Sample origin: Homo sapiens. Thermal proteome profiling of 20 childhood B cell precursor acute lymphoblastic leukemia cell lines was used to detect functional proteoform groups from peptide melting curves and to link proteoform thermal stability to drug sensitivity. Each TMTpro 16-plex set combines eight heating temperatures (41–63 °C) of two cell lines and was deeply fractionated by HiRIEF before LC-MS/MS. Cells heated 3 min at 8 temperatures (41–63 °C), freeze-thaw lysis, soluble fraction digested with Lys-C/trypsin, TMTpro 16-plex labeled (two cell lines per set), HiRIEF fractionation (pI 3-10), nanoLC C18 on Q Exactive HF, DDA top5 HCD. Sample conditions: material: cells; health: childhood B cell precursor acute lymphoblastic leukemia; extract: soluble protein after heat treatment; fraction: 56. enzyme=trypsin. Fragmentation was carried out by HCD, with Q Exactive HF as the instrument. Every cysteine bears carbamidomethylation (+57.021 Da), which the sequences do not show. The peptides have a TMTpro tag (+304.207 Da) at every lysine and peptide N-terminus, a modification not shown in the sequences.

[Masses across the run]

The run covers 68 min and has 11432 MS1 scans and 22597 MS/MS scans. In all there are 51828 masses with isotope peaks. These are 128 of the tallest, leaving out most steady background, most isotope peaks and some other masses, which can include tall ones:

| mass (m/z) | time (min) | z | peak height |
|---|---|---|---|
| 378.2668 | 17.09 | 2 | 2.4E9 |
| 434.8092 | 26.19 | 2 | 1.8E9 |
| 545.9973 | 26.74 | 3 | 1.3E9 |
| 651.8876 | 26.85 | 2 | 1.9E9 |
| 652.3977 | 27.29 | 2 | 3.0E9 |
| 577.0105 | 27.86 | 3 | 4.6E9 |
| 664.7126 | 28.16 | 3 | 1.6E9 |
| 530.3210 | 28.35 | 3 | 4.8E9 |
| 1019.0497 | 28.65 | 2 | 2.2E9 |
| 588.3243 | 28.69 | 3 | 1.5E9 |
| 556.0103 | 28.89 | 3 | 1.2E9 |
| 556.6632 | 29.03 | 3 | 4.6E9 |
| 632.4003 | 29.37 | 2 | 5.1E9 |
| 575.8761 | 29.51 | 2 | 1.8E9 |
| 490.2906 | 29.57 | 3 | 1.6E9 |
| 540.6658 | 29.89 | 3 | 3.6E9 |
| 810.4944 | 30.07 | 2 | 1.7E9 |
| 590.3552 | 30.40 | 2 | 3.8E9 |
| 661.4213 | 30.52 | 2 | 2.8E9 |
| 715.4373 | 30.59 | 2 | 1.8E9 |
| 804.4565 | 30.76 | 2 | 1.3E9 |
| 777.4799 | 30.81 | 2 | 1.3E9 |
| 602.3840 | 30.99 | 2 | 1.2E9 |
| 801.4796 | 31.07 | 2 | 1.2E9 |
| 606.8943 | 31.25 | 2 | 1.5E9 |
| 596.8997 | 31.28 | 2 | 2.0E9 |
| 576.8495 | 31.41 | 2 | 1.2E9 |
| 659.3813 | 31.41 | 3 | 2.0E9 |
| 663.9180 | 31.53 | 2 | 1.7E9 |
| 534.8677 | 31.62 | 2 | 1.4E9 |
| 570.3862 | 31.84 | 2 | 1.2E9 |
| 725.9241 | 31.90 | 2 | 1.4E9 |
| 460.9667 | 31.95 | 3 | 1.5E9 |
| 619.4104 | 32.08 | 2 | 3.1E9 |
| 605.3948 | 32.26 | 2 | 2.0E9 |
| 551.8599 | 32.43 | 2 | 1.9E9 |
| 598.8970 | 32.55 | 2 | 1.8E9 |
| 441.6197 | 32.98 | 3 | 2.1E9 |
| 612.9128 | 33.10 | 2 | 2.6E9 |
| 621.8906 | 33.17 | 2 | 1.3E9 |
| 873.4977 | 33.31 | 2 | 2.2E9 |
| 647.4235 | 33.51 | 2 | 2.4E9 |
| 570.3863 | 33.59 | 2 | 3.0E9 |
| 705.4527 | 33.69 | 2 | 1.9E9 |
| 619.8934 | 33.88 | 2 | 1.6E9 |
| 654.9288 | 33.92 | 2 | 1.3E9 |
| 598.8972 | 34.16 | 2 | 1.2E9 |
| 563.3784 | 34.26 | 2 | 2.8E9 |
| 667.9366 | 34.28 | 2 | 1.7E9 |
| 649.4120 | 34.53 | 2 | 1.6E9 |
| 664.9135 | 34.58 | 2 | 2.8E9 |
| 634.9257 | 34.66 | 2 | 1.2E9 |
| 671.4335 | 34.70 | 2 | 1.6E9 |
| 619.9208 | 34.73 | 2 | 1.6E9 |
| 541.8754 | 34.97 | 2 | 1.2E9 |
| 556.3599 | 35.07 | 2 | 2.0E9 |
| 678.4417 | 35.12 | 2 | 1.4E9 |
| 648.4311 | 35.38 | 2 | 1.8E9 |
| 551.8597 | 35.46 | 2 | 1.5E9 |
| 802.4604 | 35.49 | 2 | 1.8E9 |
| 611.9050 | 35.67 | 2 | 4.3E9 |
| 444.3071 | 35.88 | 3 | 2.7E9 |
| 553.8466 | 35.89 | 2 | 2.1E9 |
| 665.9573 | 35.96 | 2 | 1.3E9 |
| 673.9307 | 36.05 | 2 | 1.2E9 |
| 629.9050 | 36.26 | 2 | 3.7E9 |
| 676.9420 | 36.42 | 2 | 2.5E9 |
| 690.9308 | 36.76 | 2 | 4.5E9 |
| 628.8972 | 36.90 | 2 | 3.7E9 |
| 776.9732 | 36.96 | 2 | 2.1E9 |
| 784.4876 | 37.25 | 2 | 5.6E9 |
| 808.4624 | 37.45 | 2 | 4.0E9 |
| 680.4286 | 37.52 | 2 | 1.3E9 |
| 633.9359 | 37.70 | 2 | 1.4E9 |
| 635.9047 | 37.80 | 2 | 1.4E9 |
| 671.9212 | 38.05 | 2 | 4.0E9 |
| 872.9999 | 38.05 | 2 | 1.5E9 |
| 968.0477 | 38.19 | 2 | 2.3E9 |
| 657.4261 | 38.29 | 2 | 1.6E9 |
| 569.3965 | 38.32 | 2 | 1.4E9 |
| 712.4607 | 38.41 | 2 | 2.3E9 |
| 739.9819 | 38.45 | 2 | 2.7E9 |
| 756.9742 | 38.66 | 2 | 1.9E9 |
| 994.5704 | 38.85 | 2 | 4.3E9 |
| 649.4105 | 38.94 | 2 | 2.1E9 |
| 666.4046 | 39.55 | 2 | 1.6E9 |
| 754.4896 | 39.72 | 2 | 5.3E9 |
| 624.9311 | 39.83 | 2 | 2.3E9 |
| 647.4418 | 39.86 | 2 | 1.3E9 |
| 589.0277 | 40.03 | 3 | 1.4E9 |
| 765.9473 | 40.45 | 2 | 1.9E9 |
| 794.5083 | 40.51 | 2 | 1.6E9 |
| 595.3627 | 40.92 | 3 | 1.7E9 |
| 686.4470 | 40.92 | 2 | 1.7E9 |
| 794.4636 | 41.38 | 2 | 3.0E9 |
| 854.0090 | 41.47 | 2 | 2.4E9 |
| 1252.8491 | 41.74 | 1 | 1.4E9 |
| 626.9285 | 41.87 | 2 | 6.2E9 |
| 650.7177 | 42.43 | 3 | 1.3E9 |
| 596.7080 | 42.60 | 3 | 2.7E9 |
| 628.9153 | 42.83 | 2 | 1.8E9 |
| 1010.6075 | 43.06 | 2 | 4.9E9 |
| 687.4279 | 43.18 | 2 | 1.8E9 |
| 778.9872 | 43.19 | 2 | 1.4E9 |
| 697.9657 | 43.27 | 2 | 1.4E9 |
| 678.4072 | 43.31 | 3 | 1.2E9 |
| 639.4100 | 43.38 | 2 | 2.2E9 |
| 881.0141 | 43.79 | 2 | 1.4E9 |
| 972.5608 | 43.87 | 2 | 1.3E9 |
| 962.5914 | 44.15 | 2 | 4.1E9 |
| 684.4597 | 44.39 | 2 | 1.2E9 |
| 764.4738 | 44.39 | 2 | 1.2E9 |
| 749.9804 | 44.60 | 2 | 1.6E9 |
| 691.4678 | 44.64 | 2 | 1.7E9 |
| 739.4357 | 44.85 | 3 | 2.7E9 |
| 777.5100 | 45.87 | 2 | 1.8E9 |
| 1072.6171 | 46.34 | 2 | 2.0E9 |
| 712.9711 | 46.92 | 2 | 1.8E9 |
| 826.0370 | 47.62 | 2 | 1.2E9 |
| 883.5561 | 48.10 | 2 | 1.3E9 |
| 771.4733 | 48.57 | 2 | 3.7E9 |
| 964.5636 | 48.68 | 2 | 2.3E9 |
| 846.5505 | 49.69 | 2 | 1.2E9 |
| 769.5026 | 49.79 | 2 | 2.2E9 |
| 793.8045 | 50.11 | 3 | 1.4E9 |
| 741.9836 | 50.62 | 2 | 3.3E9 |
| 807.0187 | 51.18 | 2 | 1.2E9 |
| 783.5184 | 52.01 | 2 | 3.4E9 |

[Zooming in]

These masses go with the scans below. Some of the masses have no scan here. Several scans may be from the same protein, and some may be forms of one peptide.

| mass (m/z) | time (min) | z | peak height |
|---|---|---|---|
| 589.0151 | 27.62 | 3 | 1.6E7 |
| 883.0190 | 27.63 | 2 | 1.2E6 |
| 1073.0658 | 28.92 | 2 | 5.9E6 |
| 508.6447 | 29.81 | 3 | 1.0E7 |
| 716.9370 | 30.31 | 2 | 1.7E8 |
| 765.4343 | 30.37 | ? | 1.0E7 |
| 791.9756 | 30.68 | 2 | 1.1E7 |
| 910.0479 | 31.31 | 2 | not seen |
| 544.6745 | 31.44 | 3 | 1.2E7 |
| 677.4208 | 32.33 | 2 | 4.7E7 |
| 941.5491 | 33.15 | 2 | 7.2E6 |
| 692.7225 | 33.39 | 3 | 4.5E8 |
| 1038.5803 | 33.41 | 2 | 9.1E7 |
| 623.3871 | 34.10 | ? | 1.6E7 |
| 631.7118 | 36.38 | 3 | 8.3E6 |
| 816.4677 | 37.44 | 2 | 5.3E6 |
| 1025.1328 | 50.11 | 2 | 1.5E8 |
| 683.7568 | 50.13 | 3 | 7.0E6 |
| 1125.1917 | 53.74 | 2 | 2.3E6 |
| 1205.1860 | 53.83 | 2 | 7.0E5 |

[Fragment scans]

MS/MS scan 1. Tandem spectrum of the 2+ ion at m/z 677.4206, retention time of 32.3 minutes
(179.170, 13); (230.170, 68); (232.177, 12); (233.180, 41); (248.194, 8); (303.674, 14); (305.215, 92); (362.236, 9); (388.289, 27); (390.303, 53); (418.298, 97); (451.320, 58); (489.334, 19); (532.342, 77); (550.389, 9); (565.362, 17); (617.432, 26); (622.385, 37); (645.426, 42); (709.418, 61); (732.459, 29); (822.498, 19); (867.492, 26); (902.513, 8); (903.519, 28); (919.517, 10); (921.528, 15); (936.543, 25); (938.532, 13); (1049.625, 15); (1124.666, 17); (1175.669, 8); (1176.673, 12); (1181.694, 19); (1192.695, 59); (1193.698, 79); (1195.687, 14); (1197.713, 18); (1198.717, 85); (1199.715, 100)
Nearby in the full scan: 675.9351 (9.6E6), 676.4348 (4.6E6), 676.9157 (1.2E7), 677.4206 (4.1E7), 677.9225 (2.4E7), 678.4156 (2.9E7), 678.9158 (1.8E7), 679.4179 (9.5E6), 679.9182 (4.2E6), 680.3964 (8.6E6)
Proposed peptide: LNLSGNK
Conf.: almost certain
Other candidates: none close
Source protein: Acidic leucine-rich nuclear phosphoprotein 32 family member A (ANP32A, P39687) (or a close relative)
Annotation:
m/z 418.298: b1
m/z 305.215: cleaved tag
m/z 532.342: b2
m/z 709.418: y4
m/z 451.320: y1
m/z 390.303: a1
m/z 645.426: b3
m/z 622.385: y3
m/z 732.459: b4
m/z 903.519: b6
m/z 617.432: a3
m/z 936.543: y6
m/z 822.498: y5
m/z 565.362: y2
m/z 919.517: y6-NH3

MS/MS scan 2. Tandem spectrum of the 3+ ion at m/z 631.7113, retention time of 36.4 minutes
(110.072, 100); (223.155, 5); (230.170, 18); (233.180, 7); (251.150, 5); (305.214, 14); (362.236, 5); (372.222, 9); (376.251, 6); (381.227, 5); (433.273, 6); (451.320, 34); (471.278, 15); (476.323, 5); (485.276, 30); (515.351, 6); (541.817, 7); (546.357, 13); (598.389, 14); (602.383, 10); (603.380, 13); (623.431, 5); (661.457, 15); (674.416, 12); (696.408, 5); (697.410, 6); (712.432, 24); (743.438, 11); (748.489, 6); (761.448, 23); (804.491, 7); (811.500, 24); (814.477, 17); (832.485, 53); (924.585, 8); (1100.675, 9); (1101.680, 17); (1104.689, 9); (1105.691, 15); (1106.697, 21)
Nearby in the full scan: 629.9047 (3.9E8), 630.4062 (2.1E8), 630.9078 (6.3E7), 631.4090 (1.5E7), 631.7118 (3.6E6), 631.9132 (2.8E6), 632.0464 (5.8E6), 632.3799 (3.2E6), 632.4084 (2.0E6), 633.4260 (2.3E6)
Proposed peptide: AGIGASAHLVNFK
Conf.: almost certain
Other candidates: none close
Source protein: Nicotinamide phosphoribosyltransferase (NAMPT, P43490)
Annotation:
m/z 110.072: imm. H
m/z 832.485: b7
m/z 451.320: y1
m/z 485.276: b8++
m/z 811.500: y4
m/z 712.432: y3
m/z 761.448: b6
m/z 814.477: b7-H2O
m/z 305.214: cleaved tag
m/z 598.389: y2
m/z 546.357: b3
m/z 603.380: b4
m/z 674.416: b5
m/z 743.438: b6-H2O
m/z 924.585: y5
m/z 541.817: b9++
m/z 804.491: a7
m/z 433.273: b2
m/z 376.251: b1
m/z 251.150: HL internal
m/z 223.155: HL-CO internal

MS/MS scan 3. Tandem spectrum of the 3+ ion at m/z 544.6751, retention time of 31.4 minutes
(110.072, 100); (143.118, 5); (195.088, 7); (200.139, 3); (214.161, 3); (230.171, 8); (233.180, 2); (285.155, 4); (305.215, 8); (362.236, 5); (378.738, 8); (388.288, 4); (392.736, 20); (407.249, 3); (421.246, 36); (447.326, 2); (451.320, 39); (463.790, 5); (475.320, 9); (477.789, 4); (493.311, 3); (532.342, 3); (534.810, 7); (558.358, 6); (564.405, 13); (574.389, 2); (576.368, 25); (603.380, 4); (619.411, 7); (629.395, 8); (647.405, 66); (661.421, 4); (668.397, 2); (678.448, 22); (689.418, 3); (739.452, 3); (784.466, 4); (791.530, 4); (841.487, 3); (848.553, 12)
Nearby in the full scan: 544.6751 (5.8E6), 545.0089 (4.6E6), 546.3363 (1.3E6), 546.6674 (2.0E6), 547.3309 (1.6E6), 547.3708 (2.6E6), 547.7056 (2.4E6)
Proposed peptide: GLTAHGINIK
Conf.: almost certain
Other candidates: none close
Source protein: Probable cysteine--tRNA ligase, mitochondrial (CARS2, Q9HA77)
Annotation:
m/z 110.072: imm. H
m/z 647.405: b4
m/z 451.320: y1
m/z 421.246: b6++
m/z 576.368: b3
m/z 678.448: y3
m/z 392.736: b5++
m/z 564.405: y2
m/z 848.553: y5
m/z 475.320: b2
m/z 629.395: b4-H2O
m/z 305.215: cleaved tag
m/z 195.088: HG internal
m/z 534.810: b8++
m/z 619.411: a4
m/z 558.358: b3-H2O
m/z 362.236: b1
m/z 791.530: y4
m/z 285.155: GIN internal
m/z 477.789: b7++
m/z 784.466: b5
m/z 661.421: y3-NH3
m/z 841.487: b6
m/z 493.311: y6++
m/z 447.326: a2

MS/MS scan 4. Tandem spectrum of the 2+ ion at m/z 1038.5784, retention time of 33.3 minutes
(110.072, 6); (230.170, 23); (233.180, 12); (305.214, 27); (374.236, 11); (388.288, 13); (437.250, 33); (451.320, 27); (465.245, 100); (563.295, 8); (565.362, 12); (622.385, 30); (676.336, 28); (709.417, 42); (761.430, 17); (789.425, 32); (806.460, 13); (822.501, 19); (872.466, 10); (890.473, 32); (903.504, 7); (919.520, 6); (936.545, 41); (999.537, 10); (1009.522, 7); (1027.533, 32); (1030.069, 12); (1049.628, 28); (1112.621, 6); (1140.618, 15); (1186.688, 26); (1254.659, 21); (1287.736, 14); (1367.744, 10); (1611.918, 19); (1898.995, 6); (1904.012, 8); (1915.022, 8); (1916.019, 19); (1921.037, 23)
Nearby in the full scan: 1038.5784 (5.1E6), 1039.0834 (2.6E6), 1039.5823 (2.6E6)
Relative to scan 1, this peptide measures about 722.32 Da heavier. Shared peaks include scan 1's y1, y2, y3, y4, y5 and y6. Shifted by that mass: that scan's b1 to 1140.618 (b7 here), b2 to 1254.659 (b8 here), b3 to 1367.744 (b9 here).
Proposed peptide: CPNLTHLNLSGNK
Conf.: almost certain
Other candidates: none close
Source protein: Acidic leucine-rich nuclear phosphoprotein 32 family member A (ANP32A, P39687)
Annotation:
m/z 465.245: b1
m/z 709.417: y4
m/z 936.545: y6
m/z 437.250: a1
m/z 1027.533: b6
m/z 890.473: b5
m/z 789.425: b4
m/z 622.385: y3
m/z 676.336: b3
m/z 1049.628: y7
m/z 305.214: cleaved tag
m/z 451.320: y1
m/z 1186.688: y8
m/z 1254.659: b8
m/z 822.501: y5
m/z 1611.918: y12
m/z 761.430: a4
m/z 1140.618: b7
m/z 1287.736: y9
m/z 806.460: y12++
m/z 1030.069: parent-NH3++
m/z 565.362: y2
m/z 999.537: a6
m/z 1367.744: b9
m/z 872.466: b5-H2O
m/z 563.295: PNLTH internal
m/z 1009.522: b6-H2O
m/z 919.520: y6-NH3
m/z 1112.621: a7
m/z 110.072: imm. H

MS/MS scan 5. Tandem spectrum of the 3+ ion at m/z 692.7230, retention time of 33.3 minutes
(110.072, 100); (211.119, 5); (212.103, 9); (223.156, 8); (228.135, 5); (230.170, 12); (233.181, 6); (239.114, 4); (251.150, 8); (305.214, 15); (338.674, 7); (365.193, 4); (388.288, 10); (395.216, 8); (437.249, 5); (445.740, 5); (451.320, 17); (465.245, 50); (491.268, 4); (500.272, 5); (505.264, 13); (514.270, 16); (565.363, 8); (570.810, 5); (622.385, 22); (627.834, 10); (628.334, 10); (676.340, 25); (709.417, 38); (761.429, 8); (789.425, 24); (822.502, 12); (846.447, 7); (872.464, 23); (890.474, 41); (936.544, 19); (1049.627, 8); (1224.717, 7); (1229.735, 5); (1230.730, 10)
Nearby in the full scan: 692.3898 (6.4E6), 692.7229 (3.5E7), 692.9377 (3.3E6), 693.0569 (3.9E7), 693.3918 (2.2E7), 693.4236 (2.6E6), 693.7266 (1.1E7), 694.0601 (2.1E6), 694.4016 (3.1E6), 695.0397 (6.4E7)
The same neutral mass as scan 4, at another charge and at about the same time. Shared peaks include scan 4's b5, y1, y2, y3, y4, y5, y6 and y7.
Proposed peptide: CPNLTHLNLSGNK
Conf.: almost certain
Other candidates: none close
Source protein: Acidic leucine-rich nuclear phosphoprotein 32 family member A (ANP32A, P39687)
Annotation:
m/z 110.072: imm. H
m/z 465.245: b1
m/z 890.474: b5
m/z 709.417: y4
m/z 676.340: b3
m/z 789.425: b4
m/z 872.464: b5-H2O
m/z 622.385: y3
m/z 936.544: y6
m/z 451.320: y1
m/z 514.270: b6++
m/z 305.214: cleaved tag
m/z 505.264: b6-H2O++
m/z 822.502: y5
m/z 628.334: b8++ M+1
m/z 627.834: b8++
m/z 212.103: PN internal
m/z 251.150: HL internal
m/z 761.429: a4
m/z 565.363: y2
m/z 1049.627: y7
m/z 223.156: HL-CO internal
m/z 211.119: TH-CO internal
m/z 570.810: b7++
m/z 437.249: a1
m/z 228.135: NL internal
m/z 239.114: TH internal
m/z 365.193: HLN internal

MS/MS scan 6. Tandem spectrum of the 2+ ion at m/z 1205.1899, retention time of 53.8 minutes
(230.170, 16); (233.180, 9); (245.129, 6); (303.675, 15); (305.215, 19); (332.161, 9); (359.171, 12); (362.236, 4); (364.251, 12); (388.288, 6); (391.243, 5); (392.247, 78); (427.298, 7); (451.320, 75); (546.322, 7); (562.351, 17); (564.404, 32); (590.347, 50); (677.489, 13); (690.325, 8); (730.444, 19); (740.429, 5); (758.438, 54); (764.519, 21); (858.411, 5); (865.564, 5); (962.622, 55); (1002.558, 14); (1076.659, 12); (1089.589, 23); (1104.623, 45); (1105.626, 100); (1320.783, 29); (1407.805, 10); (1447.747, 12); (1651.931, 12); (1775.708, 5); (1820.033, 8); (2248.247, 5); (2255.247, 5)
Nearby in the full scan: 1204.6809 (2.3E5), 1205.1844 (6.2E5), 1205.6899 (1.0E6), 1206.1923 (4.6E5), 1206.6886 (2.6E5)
Proposed peptide: SPTPAPFSPFNPTSLIK
Conf.: almost certain
Other candidates: none close
Source protein: ETS-related transcription factor Elf-4 (ELF4, Q99607)
Annotation:
m/z 392.247: b1
m/z 451.320: y1
m/z 962.622: y6
m/z 758.438: b5
m/z 590.347: b3
m/z 564.404: y2
m/z 1320.783: y9
m/z 1089.589: b8
m/z 764.519: y4
m/z 730.444: a5
m/z 305.215: cleaved tag
m/z 562.351: a3
m/z 1002.558: b7
m/z 677.489: y3
m/z 1076.659: y7
m/z 1651.931: y12
m/z 359.171: PFN internal
m/z 1447.747: b11
m/z 364.251: a1
m/z 1407.805: y10
m/z 332.161: PFS internal
m/z 690.325: PFSPFN internal
m/z 1820.033: y14
m/z 245.129: PF internal
m/z 865.564: y5
m/z 740.429: b5-H2O

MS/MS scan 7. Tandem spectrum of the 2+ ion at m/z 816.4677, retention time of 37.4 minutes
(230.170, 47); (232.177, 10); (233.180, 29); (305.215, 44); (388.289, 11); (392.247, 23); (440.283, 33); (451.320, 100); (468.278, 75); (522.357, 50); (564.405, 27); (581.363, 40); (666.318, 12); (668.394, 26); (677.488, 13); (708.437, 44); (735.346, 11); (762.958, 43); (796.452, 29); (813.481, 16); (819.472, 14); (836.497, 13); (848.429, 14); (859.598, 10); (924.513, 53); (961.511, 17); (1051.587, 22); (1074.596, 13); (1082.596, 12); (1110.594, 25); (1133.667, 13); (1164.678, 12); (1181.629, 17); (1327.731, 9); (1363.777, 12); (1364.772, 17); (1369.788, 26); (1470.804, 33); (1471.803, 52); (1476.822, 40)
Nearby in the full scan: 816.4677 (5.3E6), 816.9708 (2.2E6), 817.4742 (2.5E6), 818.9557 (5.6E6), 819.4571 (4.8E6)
Proposed peptide: YLSQQWAK
Conf.: highly likely
Other candidates: none close
Source protein: General transcription factor IIF subunit 2 (GTF2F2, P13984)
Annotation:
m/z 451.320: y1
m/z 468.278: b1
m/z 924.513: b5
m/z 522.357: y2
m/z 708.437: y3
m/z 305.215: cleaved tag
m/z 581.363: b2
m/z 440.283: a1
m/z 796.452: b4
m/z 668.394: b3
m/z 1110.594: b6
m/z 1051.587: y6
m/z 1181.629: b7
m/z 819.472: y4-NH3
m/z 836.497: y4
m/z 1164.678: y7
m/z 1082.596: a6

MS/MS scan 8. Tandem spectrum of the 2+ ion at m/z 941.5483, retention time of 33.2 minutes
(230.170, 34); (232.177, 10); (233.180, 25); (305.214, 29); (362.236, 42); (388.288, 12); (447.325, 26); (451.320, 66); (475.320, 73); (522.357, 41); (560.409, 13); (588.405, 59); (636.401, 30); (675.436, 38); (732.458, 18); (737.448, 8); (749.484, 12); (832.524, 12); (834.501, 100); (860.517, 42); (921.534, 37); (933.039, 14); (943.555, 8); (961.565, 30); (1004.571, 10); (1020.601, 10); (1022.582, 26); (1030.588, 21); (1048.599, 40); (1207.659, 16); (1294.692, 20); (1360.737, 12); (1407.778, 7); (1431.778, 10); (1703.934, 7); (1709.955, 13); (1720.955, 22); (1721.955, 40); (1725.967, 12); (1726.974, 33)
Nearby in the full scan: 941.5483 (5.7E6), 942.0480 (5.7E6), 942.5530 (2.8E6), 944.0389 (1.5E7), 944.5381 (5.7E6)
Proposed peptide: GLLSGQTSPTNAK
Conf.: almost certain
Other candidates: none close
Source protein: BLOC-1-related complex subunit 5 (BORCS5, Q969J3)
Annotation:
m/z 834.501: y5
m/z 475.320: b2
m/z 451.320: y1
m/z 588.405: b3
m/z 362.236: b1
m/z 860.517: b6
m/z 522.357: y2
m/z 1048.599: b8
m/z 675.436: b4
m/z 921.534: y6
m/z 636.401: y3
m/z 961.565: b7
m/z 305.214: cleaved tag
m/z 1022.582: y7
m/z 447.325: a2
m/z 1030.588: b8-H2O
m/z 1294.692: y10
m/z 732.458: b5
m/z 1207.659: y9
m/z 933.039: parent-NH3++
m/z 560.409: a3
m/z 832.524: a6
m/z 1360.737: b11
m/z 1431.778: b12
m/z 1020.601: a8
m/z 1004.571: y7-H2O
m/z 737.448: y4
m/z 943.555: b7-H2O
m/z 1407.778: y11

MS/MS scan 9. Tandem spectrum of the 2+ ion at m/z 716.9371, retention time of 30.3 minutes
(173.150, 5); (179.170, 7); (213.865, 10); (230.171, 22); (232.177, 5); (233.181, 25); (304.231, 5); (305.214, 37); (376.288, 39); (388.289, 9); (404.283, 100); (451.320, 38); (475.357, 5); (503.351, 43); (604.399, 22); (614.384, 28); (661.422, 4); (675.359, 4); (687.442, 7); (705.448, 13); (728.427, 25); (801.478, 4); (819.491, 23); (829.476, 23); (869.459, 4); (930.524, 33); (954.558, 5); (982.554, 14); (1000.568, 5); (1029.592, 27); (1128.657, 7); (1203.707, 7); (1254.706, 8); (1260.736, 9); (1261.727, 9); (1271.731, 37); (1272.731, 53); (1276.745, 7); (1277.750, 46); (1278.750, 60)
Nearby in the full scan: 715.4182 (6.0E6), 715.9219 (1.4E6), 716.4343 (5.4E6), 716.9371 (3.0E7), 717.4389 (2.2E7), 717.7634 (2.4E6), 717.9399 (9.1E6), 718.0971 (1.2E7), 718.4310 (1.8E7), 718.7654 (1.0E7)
Proposed peptide: VVTTNYK
Conf.: almost certain
Other candidates: none close
Source protein: General transcription factor IIF subunit 2 (GTF2F2, P13984)
Annotation:
m/z 404.283: b1
m/z 503.351: b2
m/z 376.288: a1
m/z 451.320: y1
m/z 305.214: cleaved tag
m/z 930.524: y5
m/z 614.384: y2
m/z 1029.592: y6
m/z 728.427: y3
m/z 819.491: b5
m/z 829.476: y4
m/z 604.399: b3
m/z 982.554: b6
m/z 705.448: b4
m/z 687.442: b4-H2O
m/z 475.357: a2
m/z 954.558: a6
m/z 801.478: b5-H2O

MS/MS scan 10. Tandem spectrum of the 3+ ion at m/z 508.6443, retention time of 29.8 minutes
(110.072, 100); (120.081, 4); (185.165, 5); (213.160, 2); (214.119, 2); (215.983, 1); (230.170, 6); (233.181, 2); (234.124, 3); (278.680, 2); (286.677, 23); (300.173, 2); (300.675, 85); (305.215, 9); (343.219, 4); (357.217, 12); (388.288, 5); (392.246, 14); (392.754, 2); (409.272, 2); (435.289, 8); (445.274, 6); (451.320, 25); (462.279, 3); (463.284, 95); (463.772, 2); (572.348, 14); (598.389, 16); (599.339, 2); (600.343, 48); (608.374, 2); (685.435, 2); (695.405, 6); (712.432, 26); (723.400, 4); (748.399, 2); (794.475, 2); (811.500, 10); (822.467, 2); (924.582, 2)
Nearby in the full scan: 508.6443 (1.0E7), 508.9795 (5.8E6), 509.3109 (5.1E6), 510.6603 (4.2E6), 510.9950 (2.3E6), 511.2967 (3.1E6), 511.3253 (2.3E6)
Against scan 2, the neutral mass is about 369.20 Da lighter. The peaks in common include scan 2's y1, y2, y3, y4 and y5. Moved by the same mass, divided by the ion's charge: that scan's b6 to 392.246 (b1 here), b7 to 463.284 (b2 here), b8++ to 300.675 (b3++ here), b9++ to 357.217 (b4++ here).
Proposed peptide: SAHLVNFK
Conf.: almost certain
Other candidates: none close
Source protein: Nicotinamide phosphoribosyltransferase (NAMPT, P43490)
Annotation:
m/z 110.072: imm. H
m/z 463.284: b2
m/z 300.675: b3++
m/z 600.343: b3
m/z 712.432: y3
m/z 451.320: y1
m/z 598.389: y2
m/z 392.246: b1
m/z 572.348: a3
m/z 357.217: b4++
m/z 811.500: y4
m/z 305.215: cleaved tag
m/z 435.289: a2
m/z 445.274: b2-H2O
m/z 185.165: LV-CO internal
m/z 120.081: imm. F
m/z 463.772: b6++
m/z 214.119: VN internal
m/z 213.160: LV internal
m/z 924.582: y5

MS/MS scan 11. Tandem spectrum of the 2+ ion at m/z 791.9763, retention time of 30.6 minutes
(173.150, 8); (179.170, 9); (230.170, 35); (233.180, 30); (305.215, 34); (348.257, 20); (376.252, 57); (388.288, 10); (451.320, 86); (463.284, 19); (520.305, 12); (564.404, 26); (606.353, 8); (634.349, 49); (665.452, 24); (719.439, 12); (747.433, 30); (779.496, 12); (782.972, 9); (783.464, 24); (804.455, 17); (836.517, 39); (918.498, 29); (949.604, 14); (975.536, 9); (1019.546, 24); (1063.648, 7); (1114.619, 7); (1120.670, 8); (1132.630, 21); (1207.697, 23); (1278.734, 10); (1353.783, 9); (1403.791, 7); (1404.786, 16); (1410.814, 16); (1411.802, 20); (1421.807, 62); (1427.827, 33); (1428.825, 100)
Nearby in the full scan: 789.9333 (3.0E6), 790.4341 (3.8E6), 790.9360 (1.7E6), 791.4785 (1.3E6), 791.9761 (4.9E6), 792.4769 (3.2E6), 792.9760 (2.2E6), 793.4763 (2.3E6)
Proposed peptide: ASGNLGNTLK
Conf.: almost certain
Other candidates: none close
Source protein: G-protein-signaling modulator 1 (GPSM1, Q86YR5) (or a close relative)
Annotation:
m/z 451.320: y1
m/z 376.252: b1
m/z 634.349: b4
m/z 836.517: y5
m/z 305.215: cleaved tag
m/z 747.433: b5
m/z 918.498: b7
m/z 564.404: y2
m/z 1019.546: b8
m/z 783.464: parent-NH3++
m/z 665.452: y3
m/z 1207.697: y9
m/z 1132.630: b9
m/z 348.257: a1
m/z 463.284: b2
m/z 804.455: b6
m/z 949.604: y6
m/z 719.439: a5
m/z 779.496: y4
m/z 520.305: b3
m/z 782.972: parent-H2O++
m/z 1120.670: y8
m/z 606.353: a4
m/z 1114.619: b9-H2O
m/z 1063.648: y7

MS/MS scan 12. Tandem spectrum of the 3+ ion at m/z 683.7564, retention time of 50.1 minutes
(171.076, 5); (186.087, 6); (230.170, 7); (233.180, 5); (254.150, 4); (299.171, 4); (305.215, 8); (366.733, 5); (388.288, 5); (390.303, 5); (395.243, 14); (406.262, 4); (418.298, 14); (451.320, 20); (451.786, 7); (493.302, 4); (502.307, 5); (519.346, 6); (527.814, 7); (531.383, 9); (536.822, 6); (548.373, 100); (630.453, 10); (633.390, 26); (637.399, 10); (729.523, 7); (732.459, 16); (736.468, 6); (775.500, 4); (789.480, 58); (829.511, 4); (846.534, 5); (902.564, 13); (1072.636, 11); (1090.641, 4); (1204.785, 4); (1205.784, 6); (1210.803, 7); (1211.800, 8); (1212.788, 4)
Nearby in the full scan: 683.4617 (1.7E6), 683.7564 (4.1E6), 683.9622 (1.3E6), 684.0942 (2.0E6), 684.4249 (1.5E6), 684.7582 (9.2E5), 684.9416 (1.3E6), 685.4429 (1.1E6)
Proposed peptide: TINVGLTSIANLPK
Conf.: almost certain
Other candidates: none close
Source protein: Acidic leucine-rich nuclear phosphoprotein 32 family member A (ANP32A, P39687)
Annotation:
m/z 548.373: y2
m/z 789.480: b5
m/z 633.390: b3
m/z 451.320: y1
m/z 732.459: b4
m/z 902.564: b6
m/z 1072.636: b8-H2O
m/z 305.215: cleaved tag
m/z 186.087: AN internal
m/z 519.346: b2
m/z 846.534: y5
m/z 1090.641: b8
m/z 299.171: IAN internal
m/z 406.262: b1
m/z 775.500: y4
m/z 829.511: y5-NH3

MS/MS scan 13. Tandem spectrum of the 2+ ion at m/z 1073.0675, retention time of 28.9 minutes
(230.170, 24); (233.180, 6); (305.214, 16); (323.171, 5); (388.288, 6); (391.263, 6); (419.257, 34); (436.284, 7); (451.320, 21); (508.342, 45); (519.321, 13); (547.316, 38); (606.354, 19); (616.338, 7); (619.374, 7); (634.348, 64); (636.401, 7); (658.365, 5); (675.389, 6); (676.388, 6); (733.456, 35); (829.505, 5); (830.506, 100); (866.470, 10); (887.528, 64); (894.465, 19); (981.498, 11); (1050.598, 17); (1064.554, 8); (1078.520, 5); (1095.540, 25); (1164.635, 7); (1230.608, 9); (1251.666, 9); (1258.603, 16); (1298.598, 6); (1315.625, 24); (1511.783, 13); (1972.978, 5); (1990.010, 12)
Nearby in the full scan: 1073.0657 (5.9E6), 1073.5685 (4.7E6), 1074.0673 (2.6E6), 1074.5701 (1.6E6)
Proposed peptide: NQSPYSNYGPPQGK
Conf.: almost certain
Other candidates: none close
Source protein: Interleukin enhancer-binding factor 3 (ILF3, Q12906)
Annotation:
m/z 830.506: y5
m/z 887.528: y6
m/z 634.348: b3
m/z 508.342: y2
m/z 547.316: b2
m/z 733.456: y4
m/z 419.257: b1
m/z 1095.540: b7
m/z 1315.625: b9
m/z 451.320: y1
m/z 894.465: b5
m/z 606.354: a3
m/z 1050.598: y7
m/z 1258.603: b8
m/z 305.214: cleaved tag
m/z 519.321: a2
m/z 1511.783: y11
m/z 981.498: b6
m/z 866.470: a5
m/z 1251.666: y9
m/z 1230.608: a8
m/z 1064.554: parent-NH3++
m/z 616.338: b3-H2O
m/z 636.401: y3
m/z 619.374: y3-NH3
m/z 1164.635: y8
m/z 1298.598: b9-NH3
m/z 391.263: a1
m/z 323.171: PPQ internal
m/z 1078.520: b7-NH3

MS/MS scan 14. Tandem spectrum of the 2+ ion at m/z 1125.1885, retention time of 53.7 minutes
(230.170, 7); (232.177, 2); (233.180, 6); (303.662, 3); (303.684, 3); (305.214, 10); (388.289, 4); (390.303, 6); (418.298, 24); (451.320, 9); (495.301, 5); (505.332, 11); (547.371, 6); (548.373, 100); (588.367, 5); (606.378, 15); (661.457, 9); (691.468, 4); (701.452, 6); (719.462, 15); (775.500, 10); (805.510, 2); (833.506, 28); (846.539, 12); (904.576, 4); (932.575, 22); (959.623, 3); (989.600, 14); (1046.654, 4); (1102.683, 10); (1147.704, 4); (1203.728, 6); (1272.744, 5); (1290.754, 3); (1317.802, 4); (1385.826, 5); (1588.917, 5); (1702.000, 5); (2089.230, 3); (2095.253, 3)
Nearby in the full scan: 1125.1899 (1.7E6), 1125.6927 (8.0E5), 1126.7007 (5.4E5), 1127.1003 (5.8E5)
Relative to scan 12, the neutral mass is about 200.12 Da heavier. Shared peaks include scan 12's y1, y2, y4 and y5. Moved by the same mass: that scan's b1 to 606.378 (b3 here), b2 to 719.462 (b4 here), b3 to 833.506 (b5 here), b4 to 932.575 (b6 here), b5 to 989.600 (b7 here).
Proposed peptide: LSTINVGLTSIANLPK
Conf.: almost certain
Other candidates: none close
Source protein: Acidic leucine-rich nuclear phosphoprotein 32 family member A (ANP32A, P39687)
Annotation:
m/z 548.373: y2
m/z 833.506: b5
m/z 418.298: b1
m/z 932.575: b6
m/z 606.378: b3
m/z 719.462: b4
m/z 989.600: b7
m/z 846.539: y5
m/z 505.332: b2
m/z 305.214: cleaved tag
m/z 1102.683: b8
m/z 775.500: y4
m/z 451.320: y1
m/z 661.457: y3
m/z 701.452: b4-H2O
m/z 390.303: a1
m/z 1203.728: b9
m/z 588.367: b3-H2O
m/z 1272.744: b10-H2O
m/z 1588.917: b13
m/z 1385.826: b11-H2O
m/z 1702.000: b14
m/z 1046.654: y7
m/z 1317.802: y10
m/z 691.468: a4
m/z 1147.704: y8
m/z 904.576: a6
m/z 1290.754: b10
m/z 959.623: y6
m/z 805.510: a5

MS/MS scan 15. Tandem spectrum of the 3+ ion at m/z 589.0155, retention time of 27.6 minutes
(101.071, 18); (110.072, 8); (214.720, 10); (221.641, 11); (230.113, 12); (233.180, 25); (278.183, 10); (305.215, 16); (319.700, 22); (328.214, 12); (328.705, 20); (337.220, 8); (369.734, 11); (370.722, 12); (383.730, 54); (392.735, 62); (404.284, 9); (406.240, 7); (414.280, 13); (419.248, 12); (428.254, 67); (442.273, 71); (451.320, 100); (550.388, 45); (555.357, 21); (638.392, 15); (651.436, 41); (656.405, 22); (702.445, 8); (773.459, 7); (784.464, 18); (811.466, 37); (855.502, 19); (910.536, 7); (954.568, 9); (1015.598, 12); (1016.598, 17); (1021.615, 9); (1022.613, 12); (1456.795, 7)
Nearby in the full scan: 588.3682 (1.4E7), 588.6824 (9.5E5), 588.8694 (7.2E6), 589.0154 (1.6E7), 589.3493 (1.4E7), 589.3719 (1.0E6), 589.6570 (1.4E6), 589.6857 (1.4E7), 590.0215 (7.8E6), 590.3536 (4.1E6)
Proposed peptide: HLTQAVCTVK
Conf.: almost certain
Other candidates: none close
Source protein: Oxysterol-binding protein-related protein 1 (OSBPL1A, Q9BXW6)
Annotation:
m/z 451.320: y1
m/z 442.273: b1
m/z 428.254: b5++
m/z 392.735: b4++
m/z 383.730: b4-H2O++
m/z 550.388: y2
m/z 651.436: y3
m/z 811.466: y4
m/z 319.700: b3-H2O++
m/z 656.405: b3
m/z 555.357: b2
m/z 328.705: b3++
m/z 855.502: b5
m/z 784.464: b4
m/z 101.071: imm. Q
m/z 305.215: cleaved tag
m/z 638.392: b3-H2O
m/z 414.280: a1
m/z 419.248: b5-H2O++
m/z 230.113: TQ internal
m/z 221.641: b1++
m/z 278.183: b2++
m/z 954.568: b6
m/z 110.072: imm. H
m/z 910.536: y5
m/z 406.240: y4++

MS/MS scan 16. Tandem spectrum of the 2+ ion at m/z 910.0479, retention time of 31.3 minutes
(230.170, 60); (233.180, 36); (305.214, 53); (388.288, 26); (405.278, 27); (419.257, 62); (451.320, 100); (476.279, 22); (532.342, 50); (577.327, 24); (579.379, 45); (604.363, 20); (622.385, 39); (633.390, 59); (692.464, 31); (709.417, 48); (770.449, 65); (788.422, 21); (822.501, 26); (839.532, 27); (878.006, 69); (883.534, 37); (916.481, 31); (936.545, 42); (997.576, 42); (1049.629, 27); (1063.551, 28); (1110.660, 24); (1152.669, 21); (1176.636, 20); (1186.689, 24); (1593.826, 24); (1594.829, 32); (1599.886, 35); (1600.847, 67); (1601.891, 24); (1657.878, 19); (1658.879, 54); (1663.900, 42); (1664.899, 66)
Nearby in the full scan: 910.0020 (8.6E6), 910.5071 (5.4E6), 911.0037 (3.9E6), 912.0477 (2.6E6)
Relative to scan 4, this peptide measures about 257.06 Da lighter. Shared peaks include scan 4's y1, y3, y4, y5, y6, y7 and y8. Moved by the same mass: scan 4's b8 to 997.576 (b6 here), b9 to 1110.660 (b7 here).
Proposed peptide: NLTHLNLSGNK
Conf.: highly likely
Other candidates: none close
Source protein: Acidic leucine-rich nuclear phosphoprotein 32 family member A (ANP32A, P39687) (or a close relative)
Annotation:
m/z 451.320: y1
m/z 770.449: b4
m/z 419.257: b1
m/z 633.390: b3
m/z 305.214: cleaved tag
m/z 532.342: b2
m/z 709.417: y4
m/z 936.545: y6
m/z 997.576: b6
m/z 622.385: y3
m/z 883.534: b5
m/z 1049.629: y7
m/z 822.501: y5
m/z 1110.660: b7
m/z 1186.689: y8

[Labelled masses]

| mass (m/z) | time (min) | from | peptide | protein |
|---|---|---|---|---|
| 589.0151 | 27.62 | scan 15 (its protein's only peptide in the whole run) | HLTQAVCTVK | OSBPL1A (rests on one peptide) |
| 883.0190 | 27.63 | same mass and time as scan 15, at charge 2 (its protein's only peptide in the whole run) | HLTQAVCTVK | OSBPL1A (rests on one peptide) |
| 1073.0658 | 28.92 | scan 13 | NQSPYSNYGPPQGK | ILF3 |
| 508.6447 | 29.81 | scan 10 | SAHLVNFK | NAMPT |
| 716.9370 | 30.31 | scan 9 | VVTTNYK | GTF2F2 |
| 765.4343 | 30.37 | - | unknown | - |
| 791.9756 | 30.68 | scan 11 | ASGNLGNTLK | GPSM1 (or a close relative) |
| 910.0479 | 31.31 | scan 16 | NLTHLNLSGNK | ANP32A (or a close relative) |
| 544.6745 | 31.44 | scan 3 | GLTAHGINIK | CARS2 |
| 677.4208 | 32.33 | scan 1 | LNLSGNK | ANP32A (or a close relative) |
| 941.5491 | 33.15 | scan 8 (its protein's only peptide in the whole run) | GLLSGQTSPTNAK | BORCS5 (rests on one peptide) |
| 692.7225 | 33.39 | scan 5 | CPNLTHLNLSGNK | ANP32A |
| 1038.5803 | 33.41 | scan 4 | CPNLTHLNLSGNK | ANP32A |
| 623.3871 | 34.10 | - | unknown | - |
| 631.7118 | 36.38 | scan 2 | AGIGASAHLVNFK | NAMPT |
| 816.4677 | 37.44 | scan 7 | YLSQQWAK | GTF2F2 |
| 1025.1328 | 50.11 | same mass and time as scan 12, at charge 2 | TINVGLTSIANLPK | ANP32A |
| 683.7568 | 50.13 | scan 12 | TINVGLTSIANLPK | ANP32A |
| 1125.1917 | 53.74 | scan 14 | LSTINVGLTSIANLPK | ANP32A |
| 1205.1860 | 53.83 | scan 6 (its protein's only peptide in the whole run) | SPTPAPFSPFNPTSLIK | ELF4 (rests on one peptide) |

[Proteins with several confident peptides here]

- Scans 1, 4, 5, 12, 14 and 16: 5 peptides of Acidic leucine-rich nuclear phosphoprotein 32 family member A (ANP32A, P39687). These scans cover residues 47-62 and 87-99 of its 249 residues. 2 of the peptides could also come from a close relative.
- Scans 2 and 10: 2 peptides of Nicotinamide phosphoribosyltransferase (NAMPT, P43490). These scans cover residues 204-216 of its 491 residues.
- Scans 7 and 9: 2 peptides of General transcription factor IIF subunit 2 (GTF2F2, P13984). These scans cover residues 26-33 and 148-154 of its 249 residues.